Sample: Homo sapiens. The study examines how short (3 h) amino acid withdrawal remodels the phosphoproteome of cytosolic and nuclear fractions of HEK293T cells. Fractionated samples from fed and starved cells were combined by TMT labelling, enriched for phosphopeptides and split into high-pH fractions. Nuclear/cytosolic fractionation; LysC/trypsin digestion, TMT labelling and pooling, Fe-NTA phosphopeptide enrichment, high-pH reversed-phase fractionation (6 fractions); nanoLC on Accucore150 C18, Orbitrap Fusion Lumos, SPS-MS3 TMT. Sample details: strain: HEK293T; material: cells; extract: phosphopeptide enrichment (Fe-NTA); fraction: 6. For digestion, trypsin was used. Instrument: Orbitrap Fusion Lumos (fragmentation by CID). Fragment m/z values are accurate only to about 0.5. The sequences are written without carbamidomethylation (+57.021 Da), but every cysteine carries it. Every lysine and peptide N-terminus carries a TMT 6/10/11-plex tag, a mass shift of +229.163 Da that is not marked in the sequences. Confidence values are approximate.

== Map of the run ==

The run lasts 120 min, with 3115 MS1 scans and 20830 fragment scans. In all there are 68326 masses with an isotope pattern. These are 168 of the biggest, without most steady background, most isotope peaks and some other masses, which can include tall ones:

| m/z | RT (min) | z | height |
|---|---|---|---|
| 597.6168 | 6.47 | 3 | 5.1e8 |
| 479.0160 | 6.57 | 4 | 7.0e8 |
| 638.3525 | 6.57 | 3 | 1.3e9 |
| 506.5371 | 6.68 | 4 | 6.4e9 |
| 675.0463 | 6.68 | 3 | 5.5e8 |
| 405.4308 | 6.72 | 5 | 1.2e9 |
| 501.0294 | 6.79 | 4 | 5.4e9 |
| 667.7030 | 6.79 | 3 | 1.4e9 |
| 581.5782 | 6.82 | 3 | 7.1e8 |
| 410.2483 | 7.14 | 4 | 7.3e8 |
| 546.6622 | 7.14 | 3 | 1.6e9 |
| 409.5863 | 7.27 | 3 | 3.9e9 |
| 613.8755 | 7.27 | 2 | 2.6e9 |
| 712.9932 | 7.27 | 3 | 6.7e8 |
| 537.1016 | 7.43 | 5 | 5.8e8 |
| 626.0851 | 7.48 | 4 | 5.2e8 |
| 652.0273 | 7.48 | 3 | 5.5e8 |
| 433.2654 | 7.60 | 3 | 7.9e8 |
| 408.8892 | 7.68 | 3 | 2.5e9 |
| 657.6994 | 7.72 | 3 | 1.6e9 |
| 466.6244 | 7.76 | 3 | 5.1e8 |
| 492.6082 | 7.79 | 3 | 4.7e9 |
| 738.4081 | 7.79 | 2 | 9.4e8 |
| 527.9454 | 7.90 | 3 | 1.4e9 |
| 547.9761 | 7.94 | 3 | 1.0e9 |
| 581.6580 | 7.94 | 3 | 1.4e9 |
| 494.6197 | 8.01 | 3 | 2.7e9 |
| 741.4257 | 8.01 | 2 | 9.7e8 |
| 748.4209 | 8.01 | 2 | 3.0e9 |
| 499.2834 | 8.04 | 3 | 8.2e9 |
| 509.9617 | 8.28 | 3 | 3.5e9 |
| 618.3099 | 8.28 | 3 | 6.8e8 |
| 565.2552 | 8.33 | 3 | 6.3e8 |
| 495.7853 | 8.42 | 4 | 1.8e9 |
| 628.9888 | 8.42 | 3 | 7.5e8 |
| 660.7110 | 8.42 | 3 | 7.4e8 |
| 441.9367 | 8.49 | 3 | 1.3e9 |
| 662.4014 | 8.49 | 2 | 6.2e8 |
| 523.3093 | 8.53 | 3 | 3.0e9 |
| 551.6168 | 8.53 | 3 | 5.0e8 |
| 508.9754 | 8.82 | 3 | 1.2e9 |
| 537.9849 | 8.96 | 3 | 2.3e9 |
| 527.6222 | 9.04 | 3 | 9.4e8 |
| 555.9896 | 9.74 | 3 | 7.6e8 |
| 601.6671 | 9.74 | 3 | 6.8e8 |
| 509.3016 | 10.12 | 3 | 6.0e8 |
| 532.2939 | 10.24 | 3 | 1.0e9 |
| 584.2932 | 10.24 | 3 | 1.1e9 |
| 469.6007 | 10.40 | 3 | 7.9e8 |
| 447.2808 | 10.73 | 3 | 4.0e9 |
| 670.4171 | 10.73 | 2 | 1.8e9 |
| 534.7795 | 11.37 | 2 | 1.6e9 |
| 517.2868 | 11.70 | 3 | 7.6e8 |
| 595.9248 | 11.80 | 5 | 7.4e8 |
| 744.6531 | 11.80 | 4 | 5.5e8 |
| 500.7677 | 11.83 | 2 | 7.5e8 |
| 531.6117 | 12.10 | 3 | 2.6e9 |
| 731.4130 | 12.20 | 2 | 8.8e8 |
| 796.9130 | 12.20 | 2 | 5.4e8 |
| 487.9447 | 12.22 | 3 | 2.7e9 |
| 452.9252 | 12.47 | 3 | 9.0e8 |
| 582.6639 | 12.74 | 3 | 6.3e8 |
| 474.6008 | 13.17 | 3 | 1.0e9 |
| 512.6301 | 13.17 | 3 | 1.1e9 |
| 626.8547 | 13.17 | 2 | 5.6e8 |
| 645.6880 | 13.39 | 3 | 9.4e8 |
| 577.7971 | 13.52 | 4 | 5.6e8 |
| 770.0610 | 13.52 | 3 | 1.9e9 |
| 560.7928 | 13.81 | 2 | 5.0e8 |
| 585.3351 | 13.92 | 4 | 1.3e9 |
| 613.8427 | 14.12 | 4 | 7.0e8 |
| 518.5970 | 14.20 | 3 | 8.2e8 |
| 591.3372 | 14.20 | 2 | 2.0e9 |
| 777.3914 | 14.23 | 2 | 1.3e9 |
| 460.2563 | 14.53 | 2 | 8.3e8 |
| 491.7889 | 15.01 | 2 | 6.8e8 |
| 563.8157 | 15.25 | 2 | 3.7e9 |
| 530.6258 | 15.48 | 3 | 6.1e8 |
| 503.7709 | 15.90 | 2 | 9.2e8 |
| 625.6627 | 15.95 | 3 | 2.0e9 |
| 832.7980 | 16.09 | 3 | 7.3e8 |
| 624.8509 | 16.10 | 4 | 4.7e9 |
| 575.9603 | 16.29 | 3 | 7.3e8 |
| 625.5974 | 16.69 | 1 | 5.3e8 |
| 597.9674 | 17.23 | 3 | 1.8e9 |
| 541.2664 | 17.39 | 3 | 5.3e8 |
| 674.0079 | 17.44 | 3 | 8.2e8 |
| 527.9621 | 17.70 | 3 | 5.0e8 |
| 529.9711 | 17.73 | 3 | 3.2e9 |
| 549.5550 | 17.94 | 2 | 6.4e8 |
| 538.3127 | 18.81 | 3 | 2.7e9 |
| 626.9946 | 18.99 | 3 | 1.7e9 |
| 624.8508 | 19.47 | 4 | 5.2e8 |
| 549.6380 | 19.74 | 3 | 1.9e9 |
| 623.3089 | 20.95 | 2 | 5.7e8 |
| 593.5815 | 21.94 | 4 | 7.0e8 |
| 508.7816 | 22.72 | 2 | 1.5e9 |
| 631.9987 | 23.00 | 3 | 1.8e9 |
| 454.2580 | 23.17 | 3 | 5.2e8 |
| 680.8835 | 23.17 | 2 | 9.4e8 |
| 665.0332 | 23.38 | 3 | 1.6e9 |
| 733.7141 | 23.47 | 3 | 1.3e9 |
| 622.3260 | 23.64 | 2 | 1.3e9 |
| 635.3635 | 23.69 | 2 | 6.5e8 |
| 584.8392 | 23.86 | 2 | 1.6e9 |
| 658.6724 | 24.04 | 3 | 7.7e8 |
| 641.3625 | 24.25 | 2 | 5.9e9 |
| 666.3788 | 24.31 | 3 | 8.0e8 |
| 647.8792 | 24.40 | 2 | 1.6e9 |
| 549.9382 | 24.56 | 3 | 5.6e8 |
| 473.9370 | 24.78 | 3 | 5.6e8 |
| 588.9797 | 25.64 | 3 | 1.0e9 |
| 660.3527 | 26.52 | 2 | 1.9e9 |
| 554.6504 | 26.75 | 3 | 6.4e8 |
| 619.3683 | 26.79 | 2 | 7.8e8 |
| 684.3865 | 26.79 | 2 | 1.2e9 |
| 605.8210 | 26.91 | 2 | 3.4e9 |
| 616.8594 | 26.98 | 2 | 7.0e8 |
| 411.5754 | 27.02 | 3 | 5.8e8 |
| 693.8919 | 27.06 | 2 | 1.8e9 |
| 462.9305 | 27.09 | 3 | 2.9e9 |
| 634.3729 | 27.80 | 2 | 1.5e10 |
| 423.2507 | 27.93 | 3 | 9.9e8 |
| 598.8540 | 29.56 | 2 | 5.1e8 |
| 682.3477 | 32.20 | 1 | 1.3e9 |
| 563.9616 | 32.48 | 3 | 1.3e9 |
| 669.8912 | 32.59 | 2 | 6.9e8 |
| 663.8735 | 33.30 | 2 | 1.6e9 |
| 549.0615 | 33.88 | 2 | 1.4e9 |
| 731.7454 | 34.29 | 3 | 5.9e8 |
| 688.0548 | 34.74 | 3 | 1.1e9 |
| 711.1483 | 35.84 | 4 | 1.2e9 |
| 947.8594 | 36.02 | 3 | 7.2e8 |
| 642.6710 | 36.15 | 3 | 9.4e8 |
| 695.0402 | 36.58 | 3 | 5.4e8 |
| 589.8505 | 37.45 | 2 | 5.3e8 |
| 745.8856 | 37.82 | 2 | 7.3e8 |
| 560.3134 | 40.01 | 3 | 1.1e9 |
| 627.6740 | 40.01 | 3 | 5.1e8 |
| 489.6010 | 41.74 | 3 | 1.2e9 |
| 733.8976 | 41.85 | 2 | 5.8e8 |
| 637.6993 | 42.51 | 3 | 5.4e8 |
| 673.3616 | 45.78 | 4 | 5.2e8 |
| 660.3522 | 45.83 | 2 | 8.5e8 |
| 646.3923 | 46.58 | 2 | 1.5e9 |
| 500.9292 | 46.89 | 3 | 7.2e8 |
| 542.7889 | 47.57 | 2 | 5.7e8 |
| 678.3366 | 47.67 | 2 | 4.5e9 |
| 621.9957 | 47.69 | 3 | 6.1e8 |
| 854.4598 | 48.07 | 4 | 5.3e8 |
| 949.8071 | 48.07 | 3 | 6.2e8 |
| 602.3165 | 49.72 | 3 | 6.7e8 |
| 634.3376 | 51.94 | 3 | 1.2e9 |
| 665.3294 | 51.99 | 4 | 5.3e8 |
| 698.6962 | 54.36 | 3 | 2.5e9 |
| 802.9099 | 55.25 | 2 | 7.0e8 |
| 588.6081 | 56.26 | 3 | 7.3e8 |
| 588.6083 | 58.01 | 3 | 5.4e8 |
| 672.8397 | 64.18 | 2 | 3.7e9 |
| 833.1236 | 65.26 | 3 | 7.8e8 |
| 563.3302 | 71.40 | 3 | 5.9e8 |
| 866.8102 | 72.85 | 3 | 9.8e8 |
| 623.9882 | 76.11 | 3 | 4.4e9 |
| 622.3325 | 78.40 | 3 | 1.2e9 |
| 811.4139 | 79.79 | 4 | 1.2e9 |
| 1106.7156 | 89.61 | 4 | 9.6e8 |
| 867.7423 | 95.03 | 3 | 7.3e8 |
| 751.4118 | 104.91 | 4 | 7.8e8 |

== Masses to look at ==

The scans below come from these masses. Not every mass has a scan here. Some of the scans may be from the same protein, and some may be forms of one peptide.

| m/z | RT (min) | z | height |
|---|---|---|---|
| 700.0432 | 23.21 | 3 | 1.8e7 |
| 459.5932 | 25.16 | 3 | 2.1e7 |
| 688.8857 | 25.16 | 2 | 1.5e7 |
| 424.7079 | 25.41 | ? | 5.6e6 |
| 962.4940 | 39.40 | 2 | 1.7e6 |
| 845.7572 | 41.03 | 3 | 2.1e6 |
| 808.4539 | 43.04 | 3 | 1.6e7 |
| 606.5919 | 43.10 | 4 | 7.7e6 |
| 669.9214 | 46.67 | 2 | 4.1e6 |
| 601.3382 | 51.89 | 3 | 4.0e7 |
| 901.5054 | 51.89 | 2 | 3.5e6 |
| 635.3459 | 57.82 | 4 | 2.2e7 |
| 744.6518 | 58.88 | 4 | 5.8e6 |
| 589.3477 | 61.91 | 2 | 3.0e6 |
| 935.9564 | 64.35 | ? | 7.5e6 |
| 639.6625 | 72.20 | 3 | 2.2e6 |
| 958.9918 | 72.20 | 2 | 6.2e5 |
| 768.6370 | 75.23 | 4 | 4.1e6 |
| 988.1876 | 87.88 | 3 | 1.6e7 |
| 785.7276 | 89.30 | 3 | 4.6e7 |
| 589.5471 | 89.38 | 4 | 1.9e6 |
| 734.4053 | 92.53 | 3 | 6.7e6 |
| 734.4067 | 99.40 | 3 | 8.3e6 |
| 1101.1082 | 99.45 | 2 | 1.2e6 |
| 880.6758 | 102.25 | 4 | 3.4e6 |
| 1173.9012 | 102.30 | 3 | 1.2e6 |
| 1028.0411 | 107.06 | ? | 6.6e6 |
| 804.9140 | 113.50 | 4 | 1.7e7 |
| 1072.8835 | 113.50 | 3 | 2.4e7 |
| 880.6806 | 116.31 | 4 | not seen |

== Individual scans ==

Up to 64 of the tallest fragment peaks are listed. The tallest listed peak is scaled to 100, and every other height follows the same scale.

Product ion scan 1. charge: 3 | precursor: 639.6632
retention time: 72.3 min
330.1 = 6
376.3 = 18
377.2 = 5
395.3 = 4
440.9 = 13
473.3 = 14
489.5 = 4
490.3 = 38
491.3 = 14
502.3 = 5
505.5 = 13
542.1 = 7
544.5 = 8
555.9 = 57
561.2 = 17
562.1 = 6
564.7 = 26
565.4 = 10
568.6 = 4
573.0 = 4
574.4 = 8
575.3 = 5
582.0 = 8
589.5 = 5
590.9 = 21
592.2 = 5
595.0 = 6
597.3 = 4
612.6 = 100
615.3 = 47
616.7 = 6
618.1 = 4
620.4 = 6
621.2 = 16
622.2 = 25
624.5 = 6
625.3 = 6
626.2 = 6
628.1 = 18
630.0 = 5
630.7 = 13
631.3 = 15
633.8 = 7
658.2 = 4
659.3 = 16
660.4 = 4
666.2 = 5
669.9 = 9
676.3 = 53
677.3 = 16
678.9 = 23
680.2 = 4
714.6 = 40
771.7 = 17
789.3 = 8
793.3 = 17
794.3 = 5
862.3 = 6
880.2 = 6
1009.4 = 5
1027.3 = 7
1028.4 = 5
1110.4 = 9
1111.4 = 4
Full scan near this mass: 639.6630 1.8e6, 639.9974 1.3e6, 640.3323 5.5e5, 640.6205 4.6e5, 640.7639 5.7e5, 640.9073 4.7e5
Rank 1: S[Phospho]APDISFTIDANK (confident, 98%)
From: Dystrobrevin alpha (DTNA, Q9Y4J8)
Interpreted peaks: 555.9 = b8-H2O++ | 676.3 = y4 | 714.6 = b11++ | 490.3 = y2 | 564.7 = b8++ | 678.9 = b10++ | 376.3 = y1 | 793.3 = b5 | 561.2 = y3 | 771.7 = b12++ | 677.3 = y4 iso1 | 621.2 = b9++ | 659.3 = y4-NH3 | 491.3 = y2 iso1 | 473.3 = y2-NH3 | 505.5 = b7-H2O++ | 440.9 = b6++ | 669.9 = b10-H2O++ | 1110.4 = b8-H2O | 562.1 = y3 iso1 | 862.3 = b6-H2O | 794.3 = b5 iso1 | 630.0 = b10-H3PO4++ | 1009.4 = b7-H2O | 377.2 = y1 iso1 | 660.4 = y4-NH3 iso1 | 1111.4 = b8-H2O iso1 | 680.2 = b4

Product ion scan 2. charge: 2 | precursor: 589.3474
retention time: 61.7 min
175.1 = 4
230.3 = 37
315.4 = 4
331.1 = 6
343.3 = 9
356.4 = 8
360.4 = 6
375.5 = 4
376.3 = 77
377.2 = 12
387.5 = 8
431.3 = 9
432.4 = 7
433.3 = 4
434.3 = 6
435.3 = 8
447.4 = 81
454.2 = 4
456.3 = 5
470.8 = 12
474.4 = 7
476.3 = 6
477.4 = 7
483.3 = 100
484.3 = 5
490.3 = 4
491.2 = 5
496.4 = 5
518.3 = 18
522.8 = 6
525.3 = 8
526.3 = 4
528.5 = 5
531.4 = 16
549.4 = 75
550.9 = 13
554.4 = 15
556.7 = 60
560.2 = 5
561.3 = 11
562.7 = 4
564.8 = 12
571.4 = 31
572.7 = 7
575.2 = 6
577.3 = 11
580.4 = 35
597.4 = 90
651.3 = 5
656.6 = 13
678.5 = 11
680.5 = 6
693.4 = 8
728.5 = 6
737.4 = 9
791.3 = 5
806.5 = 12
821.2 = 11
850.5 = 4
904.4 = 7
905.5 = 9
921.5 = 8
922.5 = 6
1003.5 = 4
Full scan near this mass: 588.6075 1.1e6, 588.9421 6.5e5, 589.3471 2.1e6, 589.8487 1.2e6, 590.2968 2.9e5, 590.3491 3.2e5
Rank 1: LGT[Phospho]PLLVR (confident, 99%)
From: Partitioning defective 3 homolog B (PARD3B, Q8TEW8)
Interpreted peaks: 483.3 = b3-H3PO4 | 597.4 = y5 | 580.4 = precursor-H2O++ | 806.5 = b6-H3PO4 | 678.5 = b4 | 343.3 = b1 | 737.4 = y7-H3PO4 | 905.5 = b7-H3PO4 | 693.4 = b5-H3PO4 | 387.5 = y3 | 680.5 = y6-H3PO4 | 484.3 = b3-H3PO4 iso1 | 1003.5 = b7 | 175.1 = y1 | 315.4 = a1

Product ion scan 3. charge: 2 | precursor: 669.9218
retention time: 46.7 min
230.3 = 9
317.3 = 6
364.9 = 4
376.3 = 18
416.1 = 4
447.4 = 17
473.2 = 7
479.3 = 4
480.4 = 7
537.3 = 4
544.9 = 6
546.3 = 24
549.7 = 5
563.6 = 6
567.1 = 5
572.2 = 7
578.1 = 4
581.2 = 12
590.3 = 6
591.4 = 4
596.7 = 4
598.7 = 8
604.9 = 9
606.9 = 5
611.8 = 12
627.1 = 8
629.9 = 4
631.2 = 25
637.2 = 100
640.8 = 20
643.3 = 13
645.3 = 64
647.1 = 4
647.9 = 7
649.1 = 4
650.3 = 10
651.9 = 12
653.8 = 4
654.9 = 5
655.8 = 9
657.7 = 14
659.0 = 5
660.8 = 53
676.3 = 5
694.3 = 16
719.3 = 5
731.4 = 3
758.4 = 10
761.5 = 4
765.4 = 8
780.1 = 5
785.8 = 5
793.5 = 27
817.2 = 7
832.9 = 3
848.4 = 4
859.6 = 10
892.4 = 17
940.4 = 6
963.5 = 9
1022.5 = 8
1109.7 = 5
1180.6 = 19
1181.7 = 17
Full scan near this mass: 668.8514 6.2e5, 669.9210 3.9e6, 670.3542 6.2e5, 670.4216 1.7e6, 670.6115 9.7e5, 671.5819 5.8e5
Rank 1: SYTLVVAK (confident, 99%)
From: Band 4.1-like protein 2 (EPB41L2, O43491)
Interpreted peaks: 645.3 = y4 | 660.8 = precursor-H2O++ | 793.5 = b5 | 546.3 = y3 | 376.3 = y1 | 892.4 = b6 | 447.4 = y2 | 694.3 = b4 | 581.2 = b3 | 758.4 = y5 | 859.6 = y6 | 963.5 = b7 | 1022.5 = y7 | 480.4 = b2 | 317.3 = b1 | 676.3 = b4-H2O

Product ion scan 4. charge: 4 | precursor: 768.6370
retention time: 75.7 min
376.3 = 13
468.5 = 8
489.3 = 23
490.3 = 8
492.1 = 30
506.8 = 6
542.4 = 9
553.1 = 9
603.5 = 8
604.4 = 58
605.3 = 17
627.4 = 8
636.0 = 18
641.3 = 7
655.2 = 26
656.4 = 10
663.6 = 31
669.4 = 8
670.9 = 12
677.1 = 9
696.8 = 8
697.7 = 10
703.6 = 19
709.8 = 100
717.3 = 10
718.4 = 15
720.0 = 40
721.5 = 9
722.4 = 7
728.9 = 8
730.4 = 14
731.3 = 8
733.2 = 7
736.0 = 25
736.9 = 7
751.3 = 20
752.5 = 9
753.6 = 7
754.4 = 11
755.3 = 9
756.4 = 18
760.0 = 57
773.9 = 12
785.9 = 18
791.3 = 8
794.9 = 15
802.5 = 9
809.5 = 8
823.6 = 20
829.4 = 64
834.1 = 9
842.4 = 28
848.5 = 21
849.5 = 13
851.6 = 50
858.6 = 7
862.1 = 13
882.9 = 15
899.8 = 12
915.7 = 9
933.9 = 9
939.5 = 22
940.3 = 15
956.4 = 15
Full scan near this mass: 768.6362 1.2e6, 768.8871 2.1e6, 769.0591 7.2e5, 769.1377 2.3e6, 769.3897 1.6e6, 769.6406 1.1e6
Rank 1: VAAALPGMESTQDRS[Phospho]REDMIDIK (possible, 45%); else VAAALPGMES[Phospho]TQDRSREDMIDIK (possible, 40%); else VAAALPGMEST[Phospho]QDRSREDMIDIK (unlikely, 15%)
From: Ras-related protein Rab-6A (RAB6A, P20340)
Interpreted peaks for the leading candidate: 829.4 = b14++ | 604.4 = y3 | 489.3 = y2 | 848.5 = y5 | 605.3 = y3 iso1 | 376.3 = y1 | 849.5 = y5 iso1 | 717.3 = y4 | 542.4 = b4 | 490.3 = y2 iso1 | 809.5 = b7 | 627.4 = a5

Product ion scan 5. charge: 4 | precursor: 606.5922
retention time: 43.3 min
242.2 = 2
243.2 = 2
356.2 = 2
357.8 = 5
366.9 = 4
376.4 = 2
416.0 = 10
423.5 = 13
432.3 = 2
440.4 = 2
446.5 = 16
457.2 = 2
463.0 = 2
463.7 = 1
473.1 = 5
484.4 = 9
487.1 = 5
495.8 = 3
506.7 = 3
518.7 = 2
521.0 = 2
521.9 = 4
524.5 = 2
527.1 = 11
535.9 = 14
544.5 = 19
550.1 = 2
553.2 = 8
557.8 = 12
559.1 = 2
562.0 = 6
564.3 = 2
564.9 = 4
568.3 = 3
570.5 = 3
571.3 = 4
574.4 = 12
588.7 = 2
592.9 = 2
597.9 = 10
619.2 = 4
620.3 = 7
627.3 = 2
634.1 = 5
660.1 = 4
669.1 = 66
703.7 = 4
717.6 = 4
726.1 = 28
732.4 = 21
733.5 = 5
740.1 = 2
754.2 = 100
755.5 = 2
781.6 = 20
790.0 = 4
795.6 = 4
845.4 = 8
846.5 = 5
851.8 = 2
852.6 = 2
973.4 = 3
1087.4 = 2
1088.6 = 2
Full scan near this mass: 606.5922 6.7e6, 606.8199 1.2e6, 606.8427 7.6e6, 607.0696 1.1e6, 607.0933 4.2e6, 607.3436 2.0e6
Rank 1: NSSTIIQNPVET[Phospho]PKK (confident, 99%)
From: Coilin (COIL, P38432)
Interpreted peaks: 669.1 = y7++ | 726.1 = y8++ | 732.4 = b5 | 544.5 = b8++ | 446.5 = y7+++ | 423.5 = b6++ | 527.1 = y9+++ | 416.0 = y3++ | 484.4 = y8+++ | 845.4 = b6 | 619.2 = b4 | 790.0 = y9++ | 521.9 = y5-H3PO4++ | 973.4 = b7

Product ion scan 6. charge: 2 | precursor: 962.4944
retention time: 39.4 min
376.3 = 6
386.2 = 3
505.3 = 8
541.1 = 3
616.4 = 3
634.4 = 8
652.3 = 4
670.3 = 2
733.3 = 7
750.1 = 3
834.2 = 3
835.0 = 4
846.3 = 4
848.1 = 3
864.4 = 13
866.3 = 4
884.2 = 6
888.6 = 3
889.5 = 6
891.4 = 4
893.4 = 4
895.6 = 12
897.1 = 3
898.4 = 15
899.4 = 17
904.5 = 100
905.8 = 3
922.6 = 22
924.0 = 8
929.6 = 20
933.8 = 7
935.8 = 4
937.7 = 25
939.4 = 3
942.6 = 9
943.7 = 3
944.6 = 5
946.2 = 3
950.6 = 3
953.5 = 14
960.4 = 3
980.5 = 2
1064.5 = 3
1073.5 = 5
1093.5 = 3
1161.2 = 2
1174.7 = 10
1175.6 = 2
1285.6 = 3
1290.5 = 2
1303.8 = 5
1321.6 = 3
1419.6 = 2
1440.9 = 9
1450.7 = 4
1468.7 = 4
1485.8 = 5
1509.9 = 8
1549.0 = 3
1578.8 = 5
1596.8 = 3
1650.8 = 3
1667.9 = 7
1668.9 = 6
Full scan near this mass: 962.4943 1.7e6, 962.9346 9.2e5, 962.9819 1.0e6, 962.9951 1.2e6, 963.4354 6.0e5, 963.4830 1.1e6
Rank 1: SS[Phospho]HETLNIVEEK (possible, 60%); else S[Phospho]SHETLNIVEEK (unlikely, 35%); else SSHET[Phospho]LNIVEEK (unlikely, 5%)
From: Band 4.1-like protein 2 (EPB41L2, O43491)
Interpreted peaks for the leading candidate: 953.5 = precursor-H2O++ | 1174.7 = y8 | 1440.9 = y10 | 942.6 = y6-H2O | 634.4 = y3 | 505.3 = y2 | 1509.9 = y11-H3PO4 | 733.3 = y4 | 376.3 = y1 | 1073.5 = y7 | 1303.8 = y9 | 1450.7 = b11-H3PO4 | 846.3 = y5 | 652.3 = b4-H3PO4 | 616.4 = y3-H2O | 1093.5 = b8-H3PO4 | 943.7 = y6-H2O iso1 | 1285.6 = y9-H2O | 386.2 = b2-H3PO4 | 1321.6 = b10-H3PO4 | 1175.6 = y8 iso1 | 980.5 = b7-H3PO4 | 1419.6 = b10 | 1290.5 = b9

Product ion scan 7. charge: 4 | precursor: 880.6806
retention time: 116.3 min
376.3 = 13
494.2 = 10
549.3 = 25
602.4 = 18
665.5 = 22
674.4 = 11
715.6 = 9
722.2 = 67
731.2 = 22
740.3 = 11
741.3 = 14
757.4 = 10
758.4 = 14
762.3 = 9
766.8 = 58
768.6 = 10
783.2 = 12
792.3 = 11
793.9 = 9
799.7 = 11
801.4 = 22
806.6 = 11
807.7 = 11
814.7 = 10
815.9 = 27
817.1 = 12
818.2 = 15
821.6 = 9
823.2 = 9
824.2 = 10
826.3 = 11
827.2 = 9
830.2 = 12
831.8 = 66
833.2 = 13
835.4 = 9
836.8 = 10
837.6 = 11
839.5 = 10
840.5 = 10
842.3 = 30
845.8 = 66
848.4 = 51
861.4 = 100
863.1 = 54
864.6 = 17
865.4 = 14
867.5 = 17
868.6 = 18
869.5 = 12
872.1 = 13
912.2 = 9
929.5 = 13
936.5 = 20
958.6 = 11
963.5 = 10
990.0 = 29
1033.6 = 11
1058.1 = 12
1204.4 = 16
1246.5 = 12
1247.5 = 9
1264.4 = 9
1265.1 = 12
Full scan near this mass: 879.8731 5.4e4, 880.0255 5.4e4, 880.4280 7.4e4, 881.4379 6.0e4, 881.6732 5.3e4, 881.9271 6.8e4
Rank 1: EGISDVVEGMELNSSITSQDVLMSS[Phospho]PEK (likely, 70%); else EGISDVVEGMELNSSITSQDVLMS[Phospho]SPEK (unlikely, 20%)
From: Disks large-associated protein 5 (DLGAP5, Q15398)
Interpreted peaks for the leading candidate: 722.2 = y10++ | 845.8 = b14++ | 731.2 = b5 | 602.4 = y3 | 758.4 = y5-H3PO4 | 376.3 = y1 | 929.5 = b7 | 1246.5 = b10 | 1247.5 = b10 iso1

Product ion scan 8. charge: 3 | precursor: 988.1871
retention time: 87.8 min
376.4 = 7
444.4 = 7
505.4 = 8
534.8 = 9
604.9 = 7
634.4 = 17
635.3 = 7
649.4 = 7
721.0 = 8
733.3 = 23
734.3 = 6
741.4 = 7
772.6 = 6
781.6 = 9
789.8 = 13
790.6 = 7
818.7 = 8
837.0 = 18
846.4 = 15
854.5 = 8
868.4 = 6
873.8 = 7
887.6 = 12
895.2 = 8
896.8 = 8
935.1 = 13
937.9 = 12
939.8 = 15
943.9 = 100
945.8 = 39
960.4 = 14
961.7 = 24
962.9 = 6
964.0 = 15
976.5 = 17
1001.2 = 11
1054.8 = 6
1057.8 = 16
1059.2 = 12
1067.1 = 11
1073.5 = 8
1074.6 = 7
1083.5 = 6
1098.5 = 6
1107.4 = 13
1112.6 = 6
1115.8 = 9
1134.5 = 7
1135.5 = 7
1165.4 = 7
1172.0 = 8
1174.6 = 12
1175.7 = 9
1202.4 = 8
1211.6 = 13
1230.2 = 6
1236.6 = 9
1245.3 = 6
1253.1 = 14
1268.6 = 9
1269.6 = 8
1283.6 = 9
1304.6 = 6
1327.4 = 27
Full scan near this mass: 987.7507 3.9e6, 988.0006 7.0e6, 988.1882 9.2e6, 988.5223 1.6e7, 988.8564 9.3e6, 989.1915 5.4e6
Rank 1: ITPLSLQTQGSS[Phospho]HETLNIVEEK (possible, 55%); else ITPLSLQTQGS[Phospho]SHETLNIVEEK (possible, 40%)
From: Band 4.1-like protein 2 (EPB41L2, O43491)
Interpreted peaks for the leading candidate: 945.8 = b15++ | 733.3 = y4 | 634.4 = y3 | 846.4 = y5 | 960.4 = y6 | 1211.6 = b9 or y19++ | 1174.6 = y8 | 1059.2 = b17++ | 781.6 = b13-H3PO4++ | 1175.7 = y8 iso1 | 1115.8 = b18++ or b19-H3PO4++ | 1268.6 = b10 | 895.2 = b14++ | 721.0 = y10++ | 854.5 = b6 | 505.4 = y2 | 1073.5 = y7 | 1269.6 = b10 iso1 | 635.3 = y3 iso1 | 741.4 = b5 | 1054.8 = y16++ | 1083.5 = b8 | 734.3 = y4 iso1 | 1245.3 = b21-H3PO4++

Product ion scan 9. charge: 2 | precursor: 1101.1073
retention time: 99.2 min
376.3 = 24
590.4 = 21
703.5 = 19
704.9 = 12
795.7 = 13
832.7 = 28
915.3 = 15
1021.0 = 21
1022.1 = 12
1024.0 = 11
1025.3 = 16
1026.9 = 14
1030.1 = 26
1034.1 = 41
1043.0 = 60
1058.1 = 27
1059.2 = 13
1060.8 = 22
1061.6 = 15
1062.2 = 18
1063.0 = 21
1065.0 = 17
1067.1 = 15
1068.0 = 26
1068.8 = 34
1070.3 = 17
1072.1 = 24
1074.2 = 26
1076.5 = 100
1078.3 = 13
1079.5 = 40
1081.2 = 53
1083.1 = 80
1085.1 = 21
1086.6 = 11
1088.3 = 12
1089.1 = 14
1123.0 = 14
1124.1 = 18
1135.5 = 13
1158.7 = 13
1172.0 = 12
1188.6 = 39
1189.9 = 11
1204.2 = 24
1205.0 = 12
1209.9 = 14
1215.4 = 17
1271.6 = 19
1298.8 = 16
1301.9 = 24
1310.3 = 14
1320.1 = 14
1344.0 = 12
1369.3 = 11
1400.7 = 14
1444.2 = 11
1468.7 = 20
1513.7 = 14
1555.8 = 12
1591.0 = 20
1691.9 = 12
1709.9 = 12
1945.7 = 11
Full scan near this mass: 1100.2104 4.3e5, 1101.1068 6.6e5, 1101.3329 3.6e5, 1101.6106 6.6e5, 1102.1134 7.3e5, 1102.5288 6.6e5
Rank 1: LS[Phospho]TSTTIENIEITIK (possible, 55%); else LST[Phospho]STTIENIEITIK (unlikely, 20%); else LSTS[Phospho]TTIENIEITIK (unlikely, 15%)
From: Gamma-adducin (ADD3, Q9UEY8)
Interpreted peaks for the leading candidate: 1188.6 = y8 | 832.7 = y5 | 1301.9 = y9 | 376.3 = y1 | 590.4 = y3 | 1591.0 = y12 | 703.5 = y4 | 1158.7 = b9-H3PO4 | 1691.9 = y13

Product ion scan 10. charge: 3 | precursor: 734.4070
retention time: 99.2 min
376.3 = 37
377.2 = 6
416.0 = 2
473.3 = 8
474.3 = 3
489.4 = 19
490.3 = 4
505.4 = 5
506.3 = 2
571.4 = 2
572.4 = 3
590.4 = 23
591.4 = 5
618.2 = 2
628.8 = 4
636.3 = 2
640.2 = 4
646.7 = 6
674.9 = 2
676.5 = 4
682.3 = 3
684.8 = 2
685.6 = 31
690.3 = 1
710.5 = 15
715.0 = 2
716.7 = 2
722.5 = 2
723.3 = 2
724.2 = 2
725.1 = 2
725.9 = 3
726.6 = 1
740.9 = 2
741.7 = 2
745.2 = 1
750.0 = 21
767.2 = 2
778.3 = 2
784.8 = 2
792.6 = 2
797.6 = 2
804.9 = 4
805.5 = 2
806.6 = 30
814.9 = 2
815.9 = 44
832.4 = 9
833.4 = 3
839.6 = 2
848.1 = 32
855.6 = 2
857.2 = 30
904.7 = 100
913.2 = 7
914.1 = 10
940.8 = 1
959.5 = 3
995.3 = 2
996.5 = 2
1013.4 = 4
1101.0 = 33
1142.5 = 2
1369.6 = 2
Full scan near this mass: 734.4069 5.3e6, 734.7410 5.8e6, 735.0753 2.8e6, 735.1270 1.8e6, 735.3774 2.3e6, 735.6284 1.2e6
Rank 1: LSTSTT[Phospho]IENIEITIK (possible, 45%); else LSTST[Phospho]TIENIEITIK (unlikely, 35%); else LSTS[Phospho]TTIENIEITIK (unlikely, 5%)
From: Gamma-adducin (ADD3, Q9UEY8)
Interpreted peaks for the leading candidate: 904.7 = b14-H2O++ | 376.3 = y1 | 848.1 = b13-H2O++ | 685.6 = b10++ | 806.6 = b12++ | 857.2 = b13++ | 590.4 = y3 | 750.0 = b11++ | 489.4 = y2 | 832.4 = y5 | 473.3 = y6++ | 377.2 = y1 iso1 | 591.4 = y3 iso1 | 628.8 = b9++ | 676.5 = b10-H2O++ | 490.3 = y2 iso1 | 1013.4 = b7 | 833.4 = y5 iso1 | 1369.6 = b10 | 1142.5 = b8 | 797.6 = b12-H2O++

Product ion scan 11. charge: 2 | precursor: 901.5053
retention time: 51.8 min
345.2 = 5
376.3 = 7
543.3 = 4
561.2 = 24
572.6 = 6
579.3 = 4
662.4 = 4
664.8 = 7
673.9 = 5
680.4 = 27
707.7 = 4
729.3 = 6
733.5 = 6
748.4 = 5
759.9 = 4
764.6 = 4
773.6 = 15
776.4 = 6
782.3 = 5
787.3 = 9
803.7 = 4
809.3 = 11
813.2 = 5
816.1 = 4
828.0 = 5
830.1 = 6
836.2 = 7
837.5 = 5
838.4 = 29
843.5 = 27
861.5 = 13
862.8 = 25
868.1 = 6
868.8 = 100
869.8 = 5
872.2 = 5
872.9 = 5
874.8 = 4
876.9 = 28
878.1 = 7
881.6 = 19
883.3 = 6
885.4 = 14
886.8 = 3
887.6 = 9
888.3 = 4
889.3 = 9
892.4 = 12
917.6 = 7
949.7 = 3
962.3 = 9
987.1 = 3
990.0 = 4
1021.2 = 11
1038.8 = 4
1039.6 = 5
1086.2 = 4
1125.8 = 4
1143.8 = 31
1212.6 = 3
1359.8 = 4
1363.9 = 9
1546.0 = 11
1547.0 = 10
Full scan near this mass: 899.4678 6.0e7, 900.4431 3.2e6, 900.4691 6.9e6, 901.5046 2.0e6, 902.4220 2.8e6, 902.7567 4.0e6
Rank 1: DFS[Phospho]PEALKK (confident, 99%)
From: Eukaryotic translation initiation factor 3 subunit H (EIF3H, O15372)
Interpreted peaks: 1143.8 = y6 | 680.4 = y8-H3PO4++ | 561.2 = b3-H3PO4 | 885.4 = b5 | 892.4 = precursor-H2O++ | 787.3 = b5-H3PO4 | 664.8 = b8-H3PO4++ | 917.6 = y4 | 376.3 = y1 | 572.6 = y6++ | 733.5 = y2 | 345.2 = b1 | 1359.8 = y8-H3PO4 | 1125.8 = y6-H2O | 1212.6 = y7-H3PO4

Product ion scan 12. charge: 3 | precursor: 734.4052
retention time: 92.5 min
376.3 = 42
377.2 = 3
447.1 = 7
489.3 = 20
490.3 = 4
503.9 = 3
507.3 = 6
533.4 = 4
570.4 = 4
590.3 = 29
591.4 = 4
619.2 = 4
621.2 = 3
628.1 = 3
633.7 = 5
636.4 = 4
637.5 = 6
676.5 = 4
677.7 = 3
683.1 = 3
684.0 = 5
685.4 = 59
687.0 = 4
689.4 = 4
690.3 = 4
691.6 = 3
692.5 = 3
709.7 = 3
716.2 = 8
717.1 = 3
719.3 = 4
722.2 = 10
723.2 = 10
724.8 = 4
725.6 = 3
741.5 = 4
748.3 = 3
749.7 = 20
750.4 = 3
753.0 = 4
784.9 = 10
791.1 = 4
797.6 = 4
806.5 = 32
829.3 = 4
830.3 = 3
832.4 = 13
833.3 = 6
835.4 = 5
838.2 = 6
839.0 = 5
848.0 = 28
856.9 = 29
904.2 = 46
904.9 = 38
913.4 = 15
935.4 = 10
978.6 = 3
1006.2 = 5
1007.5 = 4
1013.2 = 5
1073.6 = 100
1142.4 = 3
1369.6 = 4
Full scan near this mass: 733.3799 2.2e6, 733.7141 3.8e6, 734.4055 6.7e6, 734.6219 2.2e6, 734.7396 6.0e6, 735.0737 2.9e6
Rank 1: LSTSTT[Phospho]IENIEITIK (likely, 70%); else LSTS[Phospho]TTIENIEITIK (unlikely, 10%); else LSTST[Phospho]TIENIEITIK (unlikely, 10%); else LS[Phospho]TSTTIENIEITIK (unlikely, 5%)
From: Gamma-adducin (ADD3, Q9UEY8)
Interpreted peaks for the leading candidate: 685.4 = b10++ | 376.3 = y1 | 904.9 = b14-H2O++ | 806.5 = b12++ | 856.9 = b13++ | 590.3 = y3 | 848.0 = b13-H2O++ | 749.7 = b11++ | 489.3 = y2 | 913.4 = b14++ | 832.4 = y5 | 507.3 = b7++ | 833.3 = y5 iso1 | 490.3 = y2 iso1 | 636.4 = b10-H3PO4++ | 591.4 = y3 iso1 | 1369.6 = b10 | 719.3 = b5 | 377.2 = y1 iso1 | 1142.4 = b8

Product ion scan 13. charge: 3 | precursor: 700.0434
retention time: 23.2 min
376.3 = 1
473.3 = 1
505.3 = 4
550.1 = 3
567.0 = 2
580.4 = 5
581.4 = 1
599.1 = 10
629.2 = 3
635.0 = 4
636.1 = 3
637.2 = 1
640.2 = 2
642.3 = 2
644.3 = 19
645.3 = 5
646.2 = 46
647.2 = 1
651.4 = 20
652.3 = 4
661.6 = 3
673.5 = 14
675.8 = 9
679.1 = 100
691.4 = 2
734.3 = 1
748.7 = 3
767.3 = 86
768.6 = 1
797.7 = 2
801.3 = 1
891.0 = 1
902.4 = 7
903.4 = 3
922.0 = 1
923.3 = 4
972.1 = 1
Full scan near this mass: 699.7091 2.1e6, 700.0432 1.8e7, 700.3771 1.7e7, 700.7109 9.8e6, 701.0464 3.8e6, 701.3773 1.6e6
Rank 1: not identified

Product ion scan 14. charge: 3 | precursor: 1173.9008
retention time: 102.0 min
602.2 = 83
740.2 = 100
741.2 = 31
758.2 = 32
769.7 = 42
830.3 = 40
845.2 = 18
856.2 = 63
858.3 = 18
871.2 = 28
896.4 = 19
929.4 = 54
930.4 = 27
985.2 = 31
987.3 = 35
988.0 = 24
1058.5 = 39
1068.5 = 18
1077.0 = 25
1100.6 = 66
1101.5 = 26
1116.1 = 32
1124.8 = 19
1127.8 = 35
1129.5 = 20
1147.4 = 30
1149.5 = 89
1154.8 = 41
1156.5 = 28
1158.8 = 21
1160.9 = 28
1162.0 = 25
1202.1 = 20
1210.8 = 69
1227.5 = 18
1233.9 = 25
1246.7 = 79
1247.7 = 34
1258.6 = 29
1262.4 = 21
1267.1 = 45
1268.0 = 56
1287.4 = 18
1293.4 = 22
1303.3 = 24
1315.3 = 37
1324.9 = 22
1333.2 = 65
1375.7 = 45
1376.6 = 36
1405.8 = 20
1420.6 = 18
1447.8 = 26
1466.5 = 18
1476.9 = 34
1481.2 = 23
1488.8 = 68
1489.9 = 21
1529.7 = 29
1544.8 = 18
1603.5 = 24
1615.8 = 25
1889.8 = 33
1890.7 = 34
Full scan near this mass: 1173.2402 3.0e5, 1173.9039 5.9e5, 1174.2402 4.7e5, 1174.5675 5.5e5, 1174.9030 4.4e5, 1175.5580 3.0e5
Rank 1: EGISDVVEGMELNSSITSQDVLMSS[Phospho]PEK (probable, 90%); else EGISDVVEGMELNSSITSQDVLMS[Phospho]SPEK (unlikely, 5%)
From: Disks large-associated protein 5 (DLGAP5, Q15398)
Interpreted peaks for the leading candidate: 602.2 = y3 | 1246.7 = b10 | 1210.8 = b21++ | 1488.8 = b12 | 1100.6 = y7 | 856.2 = y5 | 929.4 = b7 | 1375.7 = b11 | 1267.1 = b22++ | 830.3 = b6 | 1058.5 = b8 | 1376.6 = b11 iso1 | 987.3 = y6 | 1890.7 = b16 iso1 | 1247.7 = b10 iso1 | 1889.8 = b16 | 1529.7 = y11 | 1160.9 = b20++ | 930.4 = b7 iso1 | 1489.9 = b12 iso1 | 845.2 = b14++

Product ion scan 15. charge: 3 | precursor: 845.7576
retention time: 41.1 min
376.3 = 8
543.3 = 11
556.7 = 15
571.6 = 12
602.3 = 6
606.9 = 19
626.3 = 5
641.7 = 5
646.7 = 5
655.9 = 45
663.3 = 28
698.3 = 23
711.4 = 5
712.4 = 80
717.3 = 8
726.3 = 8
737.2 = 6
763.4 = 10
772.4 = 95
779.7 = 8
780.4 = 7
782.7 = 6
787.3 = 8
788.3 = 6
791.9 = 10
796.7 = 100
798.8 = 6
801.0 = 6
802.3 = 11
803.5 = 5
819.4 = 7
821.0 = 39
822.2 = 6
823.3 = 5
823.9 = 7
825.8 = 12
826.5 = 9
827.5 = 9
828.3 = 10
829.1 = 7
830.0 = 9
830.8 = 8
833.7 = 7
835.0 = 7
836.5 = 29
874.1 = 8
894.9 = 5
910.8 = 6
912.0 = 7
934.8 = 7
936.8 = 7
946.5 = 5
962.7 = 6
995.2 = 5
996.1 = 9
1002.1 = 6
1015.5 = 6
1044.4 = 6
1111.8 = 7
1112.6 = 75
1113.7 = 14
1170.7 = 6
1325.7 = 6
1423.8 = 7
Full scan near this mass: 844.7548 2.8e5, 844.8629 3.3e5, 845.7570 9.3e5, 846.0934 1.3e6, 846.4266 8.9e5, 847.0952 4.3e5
Rank 1: RFS[Phospho]DQAAGPAIPTSNSYSK (confident, 99%)
From: Serine/threonine-protein kinase MARK2 (MARK2, Q7KZI7)
Interpreted peaks: 796.7 = y14++ | 712.4 = b11++ | 1112.6 = y8 | 655.9 = b10++ | 663.3 = b11-H3PO4++ | 606.9 = b10-H3PO4++ | 556.7 = y8++ | 1113.7 = y8 iso1 | 571.6 = b9-H3PO4++ or b8++ | 543.3 = b7++ | 802.3 = b13-H2O++ | 827.5 = y5 | 787.3 = a4 | 376.3 = y1 | 1423.8 = b11 | 912.0 = b15++ | 1002.1 = y17++ | 1325.7 = b11-H3PO4 | 1015.5 = y7 | 602.3 = b3-H3PO4 | 626.3 = y3

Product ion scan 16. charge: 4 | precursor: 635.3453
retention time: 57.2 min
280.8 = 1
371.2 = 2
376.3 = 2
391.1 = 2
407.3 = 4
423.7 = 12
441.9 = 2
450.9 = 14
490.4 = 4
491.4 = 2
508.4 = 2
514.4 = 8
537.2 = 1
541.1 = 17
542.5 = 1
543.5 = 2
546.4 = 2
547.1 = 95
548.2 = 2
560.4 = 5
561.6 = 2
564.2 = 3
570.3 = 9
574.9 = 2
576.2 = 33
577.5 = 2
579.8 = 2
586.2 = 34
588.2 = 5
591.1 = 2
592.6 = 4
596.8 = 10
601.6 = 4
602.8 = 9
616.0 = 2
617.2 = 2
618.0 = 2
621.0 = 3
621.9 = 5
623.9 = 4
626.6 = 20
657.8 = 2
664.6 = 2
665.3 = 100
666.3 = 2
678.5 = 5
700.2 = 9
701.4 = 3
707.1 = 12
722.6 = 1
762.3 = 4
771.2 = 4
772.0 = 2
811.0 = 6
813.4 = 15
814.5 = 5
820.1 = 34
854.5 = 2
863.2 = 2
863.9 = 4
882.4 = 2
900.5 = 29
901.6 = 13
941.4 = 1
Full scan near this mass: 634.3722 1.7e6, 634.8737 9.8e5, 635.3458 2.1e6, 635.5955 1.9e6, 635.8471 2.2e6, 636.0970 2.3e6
Rank 1: IEEVLSPEGS[Phospho]PSKSPSK (possible, 45%); else IEEVLSPEGSPSKS[Phospho]PSK (possible, 40%); else IEEVLSPEGSPS[Phospho]KSPSK (unlikely, 10%)
From: Gamma-adducin (ADD3, Q9UEY8)
Interpreted peaks for the leading candidate: 547.1 = y11+++ | 820.1 = y11++ | 576.2 = y12+++ | 900.5 = b6 | 813.4 = b5 | 901.6 = b6 iso1 | 707.1 = y9++ | 700.2 = b4 | 678.5 = y8++ | 560.4 = y3 | 701.4 = b4 iso1

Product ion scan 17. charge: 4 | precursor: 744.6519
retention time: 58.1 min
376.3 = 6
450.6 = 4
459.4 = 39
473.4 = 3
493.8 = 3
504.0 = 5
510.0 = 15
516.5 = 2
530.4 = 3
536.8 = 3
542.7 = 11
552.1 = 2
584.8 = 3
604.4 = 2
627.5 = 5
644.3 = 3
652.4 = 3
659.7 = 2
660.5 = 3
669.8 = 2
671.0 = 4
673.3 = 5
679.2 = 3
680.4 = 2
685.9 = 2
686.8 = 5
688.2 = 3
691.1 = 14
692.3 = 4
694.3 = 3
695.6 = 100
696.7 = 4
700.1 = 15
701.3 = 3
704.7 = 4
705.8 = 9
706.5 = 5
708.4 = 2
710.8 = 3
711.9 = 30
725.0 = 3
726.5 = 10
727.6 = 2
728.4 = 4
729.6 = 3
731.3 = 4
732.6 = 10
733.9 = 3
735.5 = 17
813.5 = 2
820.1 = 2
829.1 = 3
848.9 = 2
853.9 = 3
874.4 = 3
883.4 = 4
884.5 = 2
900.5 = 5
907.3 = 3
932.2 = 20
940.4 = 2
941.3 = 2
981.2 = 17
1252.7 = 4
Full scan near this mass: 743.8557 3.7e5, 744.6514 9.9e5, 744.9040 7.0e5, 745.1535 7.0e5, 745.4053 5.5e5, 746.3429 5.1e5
Rank 1: IEEVLSPEGS[Phospho]PSKS[Phospho]PSKK (likely, 80%); else IEEVLSPEGSPS[Phospho]KS[Phospho]PSKK (unlikely, 15%)
From: Gamma-adducin (ADD3, Q9UEY8)
Interpreted peaks for the leading candidate: 459.4 = y4++ | 981.2 = b14-H3PO4++ or y11-H2O++ | 700.1 = b4 | 542.7 = y5++ | 376.3 = y1 | 900.5 = b6 | 701.3 = b4 iso1 | 493.8 = y5-H3PO4++

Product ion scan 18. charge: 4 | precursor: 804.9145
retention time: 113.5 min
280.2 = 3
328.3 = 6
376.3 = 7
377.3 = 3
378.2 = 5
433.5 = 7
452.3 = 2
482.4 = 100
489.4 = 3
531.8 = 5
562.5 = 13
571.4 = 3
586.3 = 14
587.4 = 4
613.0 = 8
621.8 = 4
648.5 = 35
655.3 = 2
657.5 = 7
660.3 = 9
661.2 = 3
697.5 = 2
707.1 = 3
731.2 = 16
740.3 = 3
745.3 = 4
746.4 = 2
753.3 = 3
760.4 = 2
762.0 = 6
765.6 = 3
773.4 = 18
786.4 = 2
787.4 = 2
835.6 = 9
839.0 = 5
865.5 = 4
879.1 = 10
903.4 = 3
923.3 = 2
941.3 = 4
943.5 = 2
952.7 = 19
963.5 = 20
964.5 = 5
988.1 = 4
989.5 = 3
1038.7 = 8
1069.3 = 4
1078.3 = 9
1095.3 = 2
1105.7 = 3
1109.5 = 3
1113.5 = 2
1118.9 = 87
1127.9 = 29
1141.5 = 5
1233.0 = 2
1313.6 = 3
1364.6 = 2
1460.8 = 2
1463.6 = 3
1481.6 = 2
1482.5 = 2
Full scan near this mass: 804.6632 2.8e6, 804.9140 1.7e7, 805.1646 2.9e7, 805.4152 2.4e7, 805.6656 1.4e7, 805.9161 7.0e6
Rank 1: SDVEIPATVTAFSFEDDTVPLS[Phospho]PLK (confident, 99%)
From: Gamma-adducin (ADD3, Q9UEY8)
Interpreted peaks: 482.4 = y6++ | 1118.9 = b19-H2O++ | 648.5 = y10-H3PO4++ | 1127.9 = b19++ | 963.5 = y6 | 952.7 = y14++ | 773.4 = b5 | 731.2 = b12++ | 586.3 = y3 | 879.1 = y13++ | 835.6 = y12++ | 660.3 = b4 | 1078.3 = b18++ | 1038.7 = y16++ | 376.3 = y1 | 328.3 = y4-H3PO4++ | 762.0 = y11++ | 839.0 = b14-H2O++ | 1141.5 = b9 | 531.8 = y7++ | 988.1 = y15++ | 587.4 = y3 iso1 | 865.5 = y6-H3PO4 | 753.3 = y4 | 661.2 = b4 iso1 | 489.4 = y2 | 989.5 = y16-H3PO4++ | 1313.6 = b11 | 697.5 = y10++ | 655.3 = y4-H3PO4 | 786.4 = y12-H3PO4++ | 1460.8 = b12

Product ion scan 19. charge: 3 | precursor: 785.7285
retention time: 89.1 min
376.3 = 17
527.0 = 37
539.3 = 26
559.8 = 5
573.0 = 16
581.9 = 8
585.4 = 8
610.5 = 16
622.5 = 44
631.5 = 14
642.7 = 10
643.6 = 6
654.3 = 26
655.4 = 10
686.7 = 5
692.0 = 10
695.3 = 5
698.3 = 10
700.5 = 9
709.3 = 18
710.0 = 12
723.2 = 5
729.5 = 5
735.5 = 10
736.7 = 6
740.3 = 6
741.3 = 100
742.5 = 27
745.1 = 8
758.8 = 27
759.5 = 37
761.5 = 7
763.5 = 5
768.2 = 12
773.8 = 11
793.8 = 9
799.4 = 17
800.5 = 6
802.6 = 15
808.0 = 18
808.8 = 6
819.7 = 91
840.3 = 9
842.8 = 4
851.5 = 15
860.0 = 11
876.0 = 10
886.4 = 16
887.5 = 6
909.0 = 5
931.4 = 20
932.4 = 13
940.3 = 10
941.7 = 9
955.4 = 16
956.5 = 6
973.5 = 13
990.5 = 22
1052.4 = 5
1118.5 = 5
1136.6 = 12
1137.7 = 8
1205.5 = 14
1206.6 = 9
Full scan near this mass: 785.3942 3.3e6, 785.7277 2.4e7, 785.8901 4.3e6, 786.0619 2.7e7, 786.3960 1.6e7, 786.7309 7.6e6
Rank 1: LLELTSSYS[Phospho]PDVSDYK (confident, 99%)
From: Coilin (COIL, P38432)
Interpreted peaks: 741.3 = y4 | 527.0 = y7++ | 758.8 = b11++ or b12-H3PO4++ | 654.3 = y3 | 539.3 = y2 | 990.5 = b15++ | 709.3 = b11-H3PO4++ | 808.0 = b12++ | 376.3 = y1 | 799.4 = b5 | 610.5 = y8++ | 955.4 = y6 | 886.4 = b6 or y13++ | 851.5 = b13++ | 802.6 = b13-H3PO4++ | 973.5 = b7 | 1136.6 = b8 | 860.0 = b14-H3PO4++ | 692.0 = y9++ or b10-H2O++ | 642.7 = y9-H3PO4++ | 655.4 = y3 iso1 | 698.3 = b4 | 735.5 = y10++ | 840.3 = y5 | 585.4 = b3 | 1137.7 = b8 iso1 | 800.5 = b5 iso1 | 956.5 = y6 iso1 | 1052.4 = y7 | 909.0 = b14++ | 723.2 = y4-H2O | 1118.5 = b8-H2O | 559.8 = b8-H2O++

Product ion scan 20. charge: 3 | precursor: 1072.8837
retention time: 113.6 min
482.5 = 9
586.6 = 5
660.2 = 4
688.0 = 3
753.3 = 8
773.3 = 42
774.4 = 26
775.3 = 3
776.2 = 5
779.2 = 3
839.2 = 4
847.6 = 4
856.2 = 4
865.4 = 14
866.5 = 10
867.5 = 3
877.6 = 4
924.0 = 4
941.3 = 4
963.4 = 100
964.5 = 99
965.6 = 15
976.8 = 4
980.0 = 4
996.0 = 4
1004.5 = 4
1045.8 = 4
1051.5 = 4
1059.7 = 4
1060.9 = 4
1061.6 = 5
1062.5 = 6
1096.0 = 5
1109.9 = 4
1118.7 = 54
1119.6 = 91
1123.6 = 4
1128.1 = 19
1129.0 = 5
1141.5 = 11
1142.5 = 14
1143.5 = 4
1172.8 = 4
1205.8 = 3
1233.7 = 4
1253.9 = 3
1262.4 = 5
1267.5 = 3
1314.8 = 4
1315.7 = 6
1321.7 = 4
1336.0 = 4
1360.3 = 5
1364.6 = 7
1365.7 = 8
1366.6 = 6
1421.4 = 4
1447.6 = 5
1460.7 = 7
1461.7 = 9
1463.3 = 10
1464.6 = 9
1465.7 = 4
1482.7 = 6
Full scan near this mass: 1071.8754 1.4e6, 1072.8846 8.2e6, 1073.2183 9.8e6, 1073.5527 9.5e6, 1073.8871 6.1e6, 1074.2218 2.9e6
Same neutral mass as scan 18, in a different charge state and at about the same time. The peaks in common include scan 18's b4, b5, b9, b12, y4 and y6.
Rank 1: SDVEIPATVTAFSFEDDTVPLS[Phospho]PLK (probable, 90%)
From: Gamma-adducin (ADD3, Q9UEY8)
Interpreted peaks: 963.4 = y6 | 1118.7 = b19-H2O++ | 773.3 = b5 | 865.4 = y6-H3PO4 | 1141.5 = b9 | 753.3 = y4 | 1364.6 = b23++ | 1460.7 = b12 | 1315.7 = b23-H3PO4++ | 1062.5 = y7 | 660.2 = b4 | 1123.6 = b9-H2O | 941.3 = b7

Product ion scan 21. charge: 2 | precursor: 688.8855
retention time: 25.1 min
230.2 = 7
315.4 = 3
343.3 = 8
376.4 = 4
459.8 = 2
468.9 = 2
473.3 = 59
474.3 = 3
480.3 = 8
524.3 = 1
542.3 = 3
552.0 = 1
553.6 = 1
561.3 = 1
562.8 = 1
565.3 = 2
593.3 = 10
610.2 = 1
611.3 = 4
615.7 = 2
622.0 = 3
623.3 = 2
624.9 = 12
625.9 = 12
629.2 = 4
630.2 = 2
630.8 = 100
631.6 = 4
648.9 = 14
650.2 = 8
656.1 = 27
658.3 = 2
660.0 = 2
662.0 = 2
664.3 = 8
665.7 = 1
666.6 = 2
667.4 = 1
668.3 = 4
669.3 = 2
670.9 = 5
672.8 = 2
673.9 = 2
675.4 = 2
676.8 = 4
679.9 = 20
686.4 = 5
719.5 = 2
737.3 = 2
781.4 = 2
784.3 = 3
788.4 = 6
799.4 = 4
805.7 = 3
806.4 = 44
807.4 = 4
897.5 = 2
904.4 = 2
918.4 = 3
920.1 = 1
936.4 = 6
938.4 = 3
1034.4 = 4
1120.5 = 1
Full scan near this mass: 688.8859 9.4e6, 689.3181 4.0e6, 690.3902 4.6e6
Rank 1: IHLGSS[Phospho]PK (confident, 99%)
From: Kinetochore-associated protein DSN1 homolog (DSN1, Q9H410)
Interpreted peaks: 473.3 = y2 | 806.4 = b6-H3PO4 | 679.9 = precursor-H2O++ | 593.3 = b3 | 480.3 = b2 | 650.2 = b4 | 343.3 = b1 | 936.4 = y7-H3PO4 | 686.4 = y5-H3PO4 | 807.4 = b6-H3PO4 iso1 | 799.4 = y6-H3PO4 | 629.2 = y4-H3PO4 | 1034.4 = y7 | 474.3 = y2 iso1 | 542.3 = y3-H3PO4 | 784.3 = y5 | 737.3 = b5 | 904.4 = b6 | 630.2 = y4-H3PO4 iso1

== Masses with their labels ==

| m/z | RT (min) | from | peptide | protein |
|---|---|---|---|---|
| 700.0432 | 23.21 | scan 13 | no label | - |
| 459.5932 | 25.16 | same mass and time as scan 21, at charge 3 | IHLGSS[Phospho]PK | DSN1 |
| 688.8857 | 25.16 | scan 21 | IHLGSS[Phospho]PK | DSN1 |
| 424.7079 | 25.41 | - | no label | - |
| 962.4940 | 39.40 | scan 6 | SS[Phospho]HETLNIVEEK (site uncertain) | EPB41L2 |
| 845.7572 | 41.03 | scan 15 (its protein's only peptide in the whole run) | RFS[Phospho]DQAAGPAIPTSNSYSK | MARK2 (rests on one peptide) |
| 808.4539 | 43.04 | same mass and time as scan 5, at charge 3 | NSSTIIQNPVET[Phospho]PKK | COIL |
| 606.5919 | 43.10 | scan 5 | NSSTIIQNPVET[Phospho]PKK | COIL |
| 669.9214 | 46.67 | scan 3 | SYTLVVAK | EPB41L2 |
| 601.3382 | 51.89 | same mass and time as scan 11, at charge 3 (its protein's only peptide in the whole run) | DFS[Phospho]PEALKK | EIF3H (rests on one peptide) |
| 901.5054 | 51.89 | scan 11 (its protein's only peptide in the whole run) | DFS[Phospho]PEALKK | EIF3H (rests on one peptide) |
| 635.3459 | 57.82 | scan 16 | IEEVLSPEGS[Phospho]PSKSPSK (site uncertain) | ADD3 |
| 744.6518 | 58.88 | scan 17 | IEEVLSPEGS[Phospho]PSKS[Phospho]PSKK (site uncertain) | ADD3 |
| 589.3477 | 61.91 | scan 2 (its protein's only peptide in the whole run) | LGT[Phospho]PLLVR | PARD3B (rests on one peptide) |
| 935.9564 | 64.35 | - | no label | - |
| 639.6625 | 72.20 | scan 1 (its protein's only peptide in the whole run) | S[Phospho]APDISFTIDANK | DTNA (rests on one peptide) |
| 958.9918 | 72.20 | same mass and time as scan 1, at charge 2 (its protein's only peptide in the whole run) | S[Phospho]APDISFTIDANK | DTNA (rests on one peptide) |
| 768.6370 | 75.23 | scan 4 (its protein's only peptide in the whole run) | VAAALPGMESTQDRS[Phospho]REDMIDIK (site uncertain) | RAB6A (rests on one peptide) |
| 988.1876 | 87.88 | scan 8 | ITPLSLQTQGSS[Phospho]HETLNIVEEK (site uncertain) | EPB41L2 |
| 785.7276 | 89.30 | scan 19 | LLELTSSYS[Phospho]PDVSDYK | COIL |
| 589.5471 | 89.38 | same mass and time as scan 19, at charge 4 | LLELTSSYS[Phospho]PDVSDYK | COIL |
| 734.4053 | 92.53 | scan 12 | LSTSTT[Phospho]IENIEITIK (site uncertain) | ADD3 |
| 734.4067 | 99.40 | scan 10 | LSTSTT[Phospho]IENIEITIK (site uncertain) | ADD3 |
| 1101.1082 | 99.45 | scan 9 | LS[Phospho]TSTTIENIEITIK (site uncertain) | ADD3 |
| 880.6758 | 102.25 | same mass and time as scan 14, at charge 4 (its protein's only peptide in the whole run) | EGISDVVEGMELNSSITSQDVLMSS[Phospho]PEK (site uncertain) | DLGAP5 (rests on one peptide) |
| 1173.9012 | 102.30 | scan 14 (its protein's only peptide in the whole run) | EGISDVVEGMELNSSITSQDVLMSS[Phospho]PEK (site uncertain) | DLGAP5 (rests on one peptide) |
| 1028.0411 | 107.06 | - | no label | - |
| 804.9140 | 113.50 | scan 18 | SDVEIPATVTAFSFEDDTVPLS[Phospho]PLK | ADD3 |
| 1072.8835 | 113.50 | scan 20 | SDVEIPATVTAFSFEDDTVPLS[Phospho]PLK | ADD3 |
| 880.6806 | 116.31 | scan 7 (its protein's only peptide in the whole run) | EGISDVVEGMELNSSITSQDVLMSS[Phospho]PEK (site uncertain) | DLGAP5 (rests on one peptide) |

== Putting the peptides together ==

- Scans 3, 6 and 8: 3 peptides of Band 4.1-like protein 2 (EPB41L2, O43491). These scans cover residues 87-94 and 672-693 of its 1005 residues.
- Scans 5 and 19: 2 peptides of Coilin (COIL, P38432). These scans cover residues 445-459 and 481-496 of its 576 residues.
- Scans 9, 10, 12, 16, 17, 18 and 20: 4 peptides of Gamma-adducin (ADD3, Q9UEY8). These scans cover residues 402-426, 649-663 and 668-685 of its 706 residues.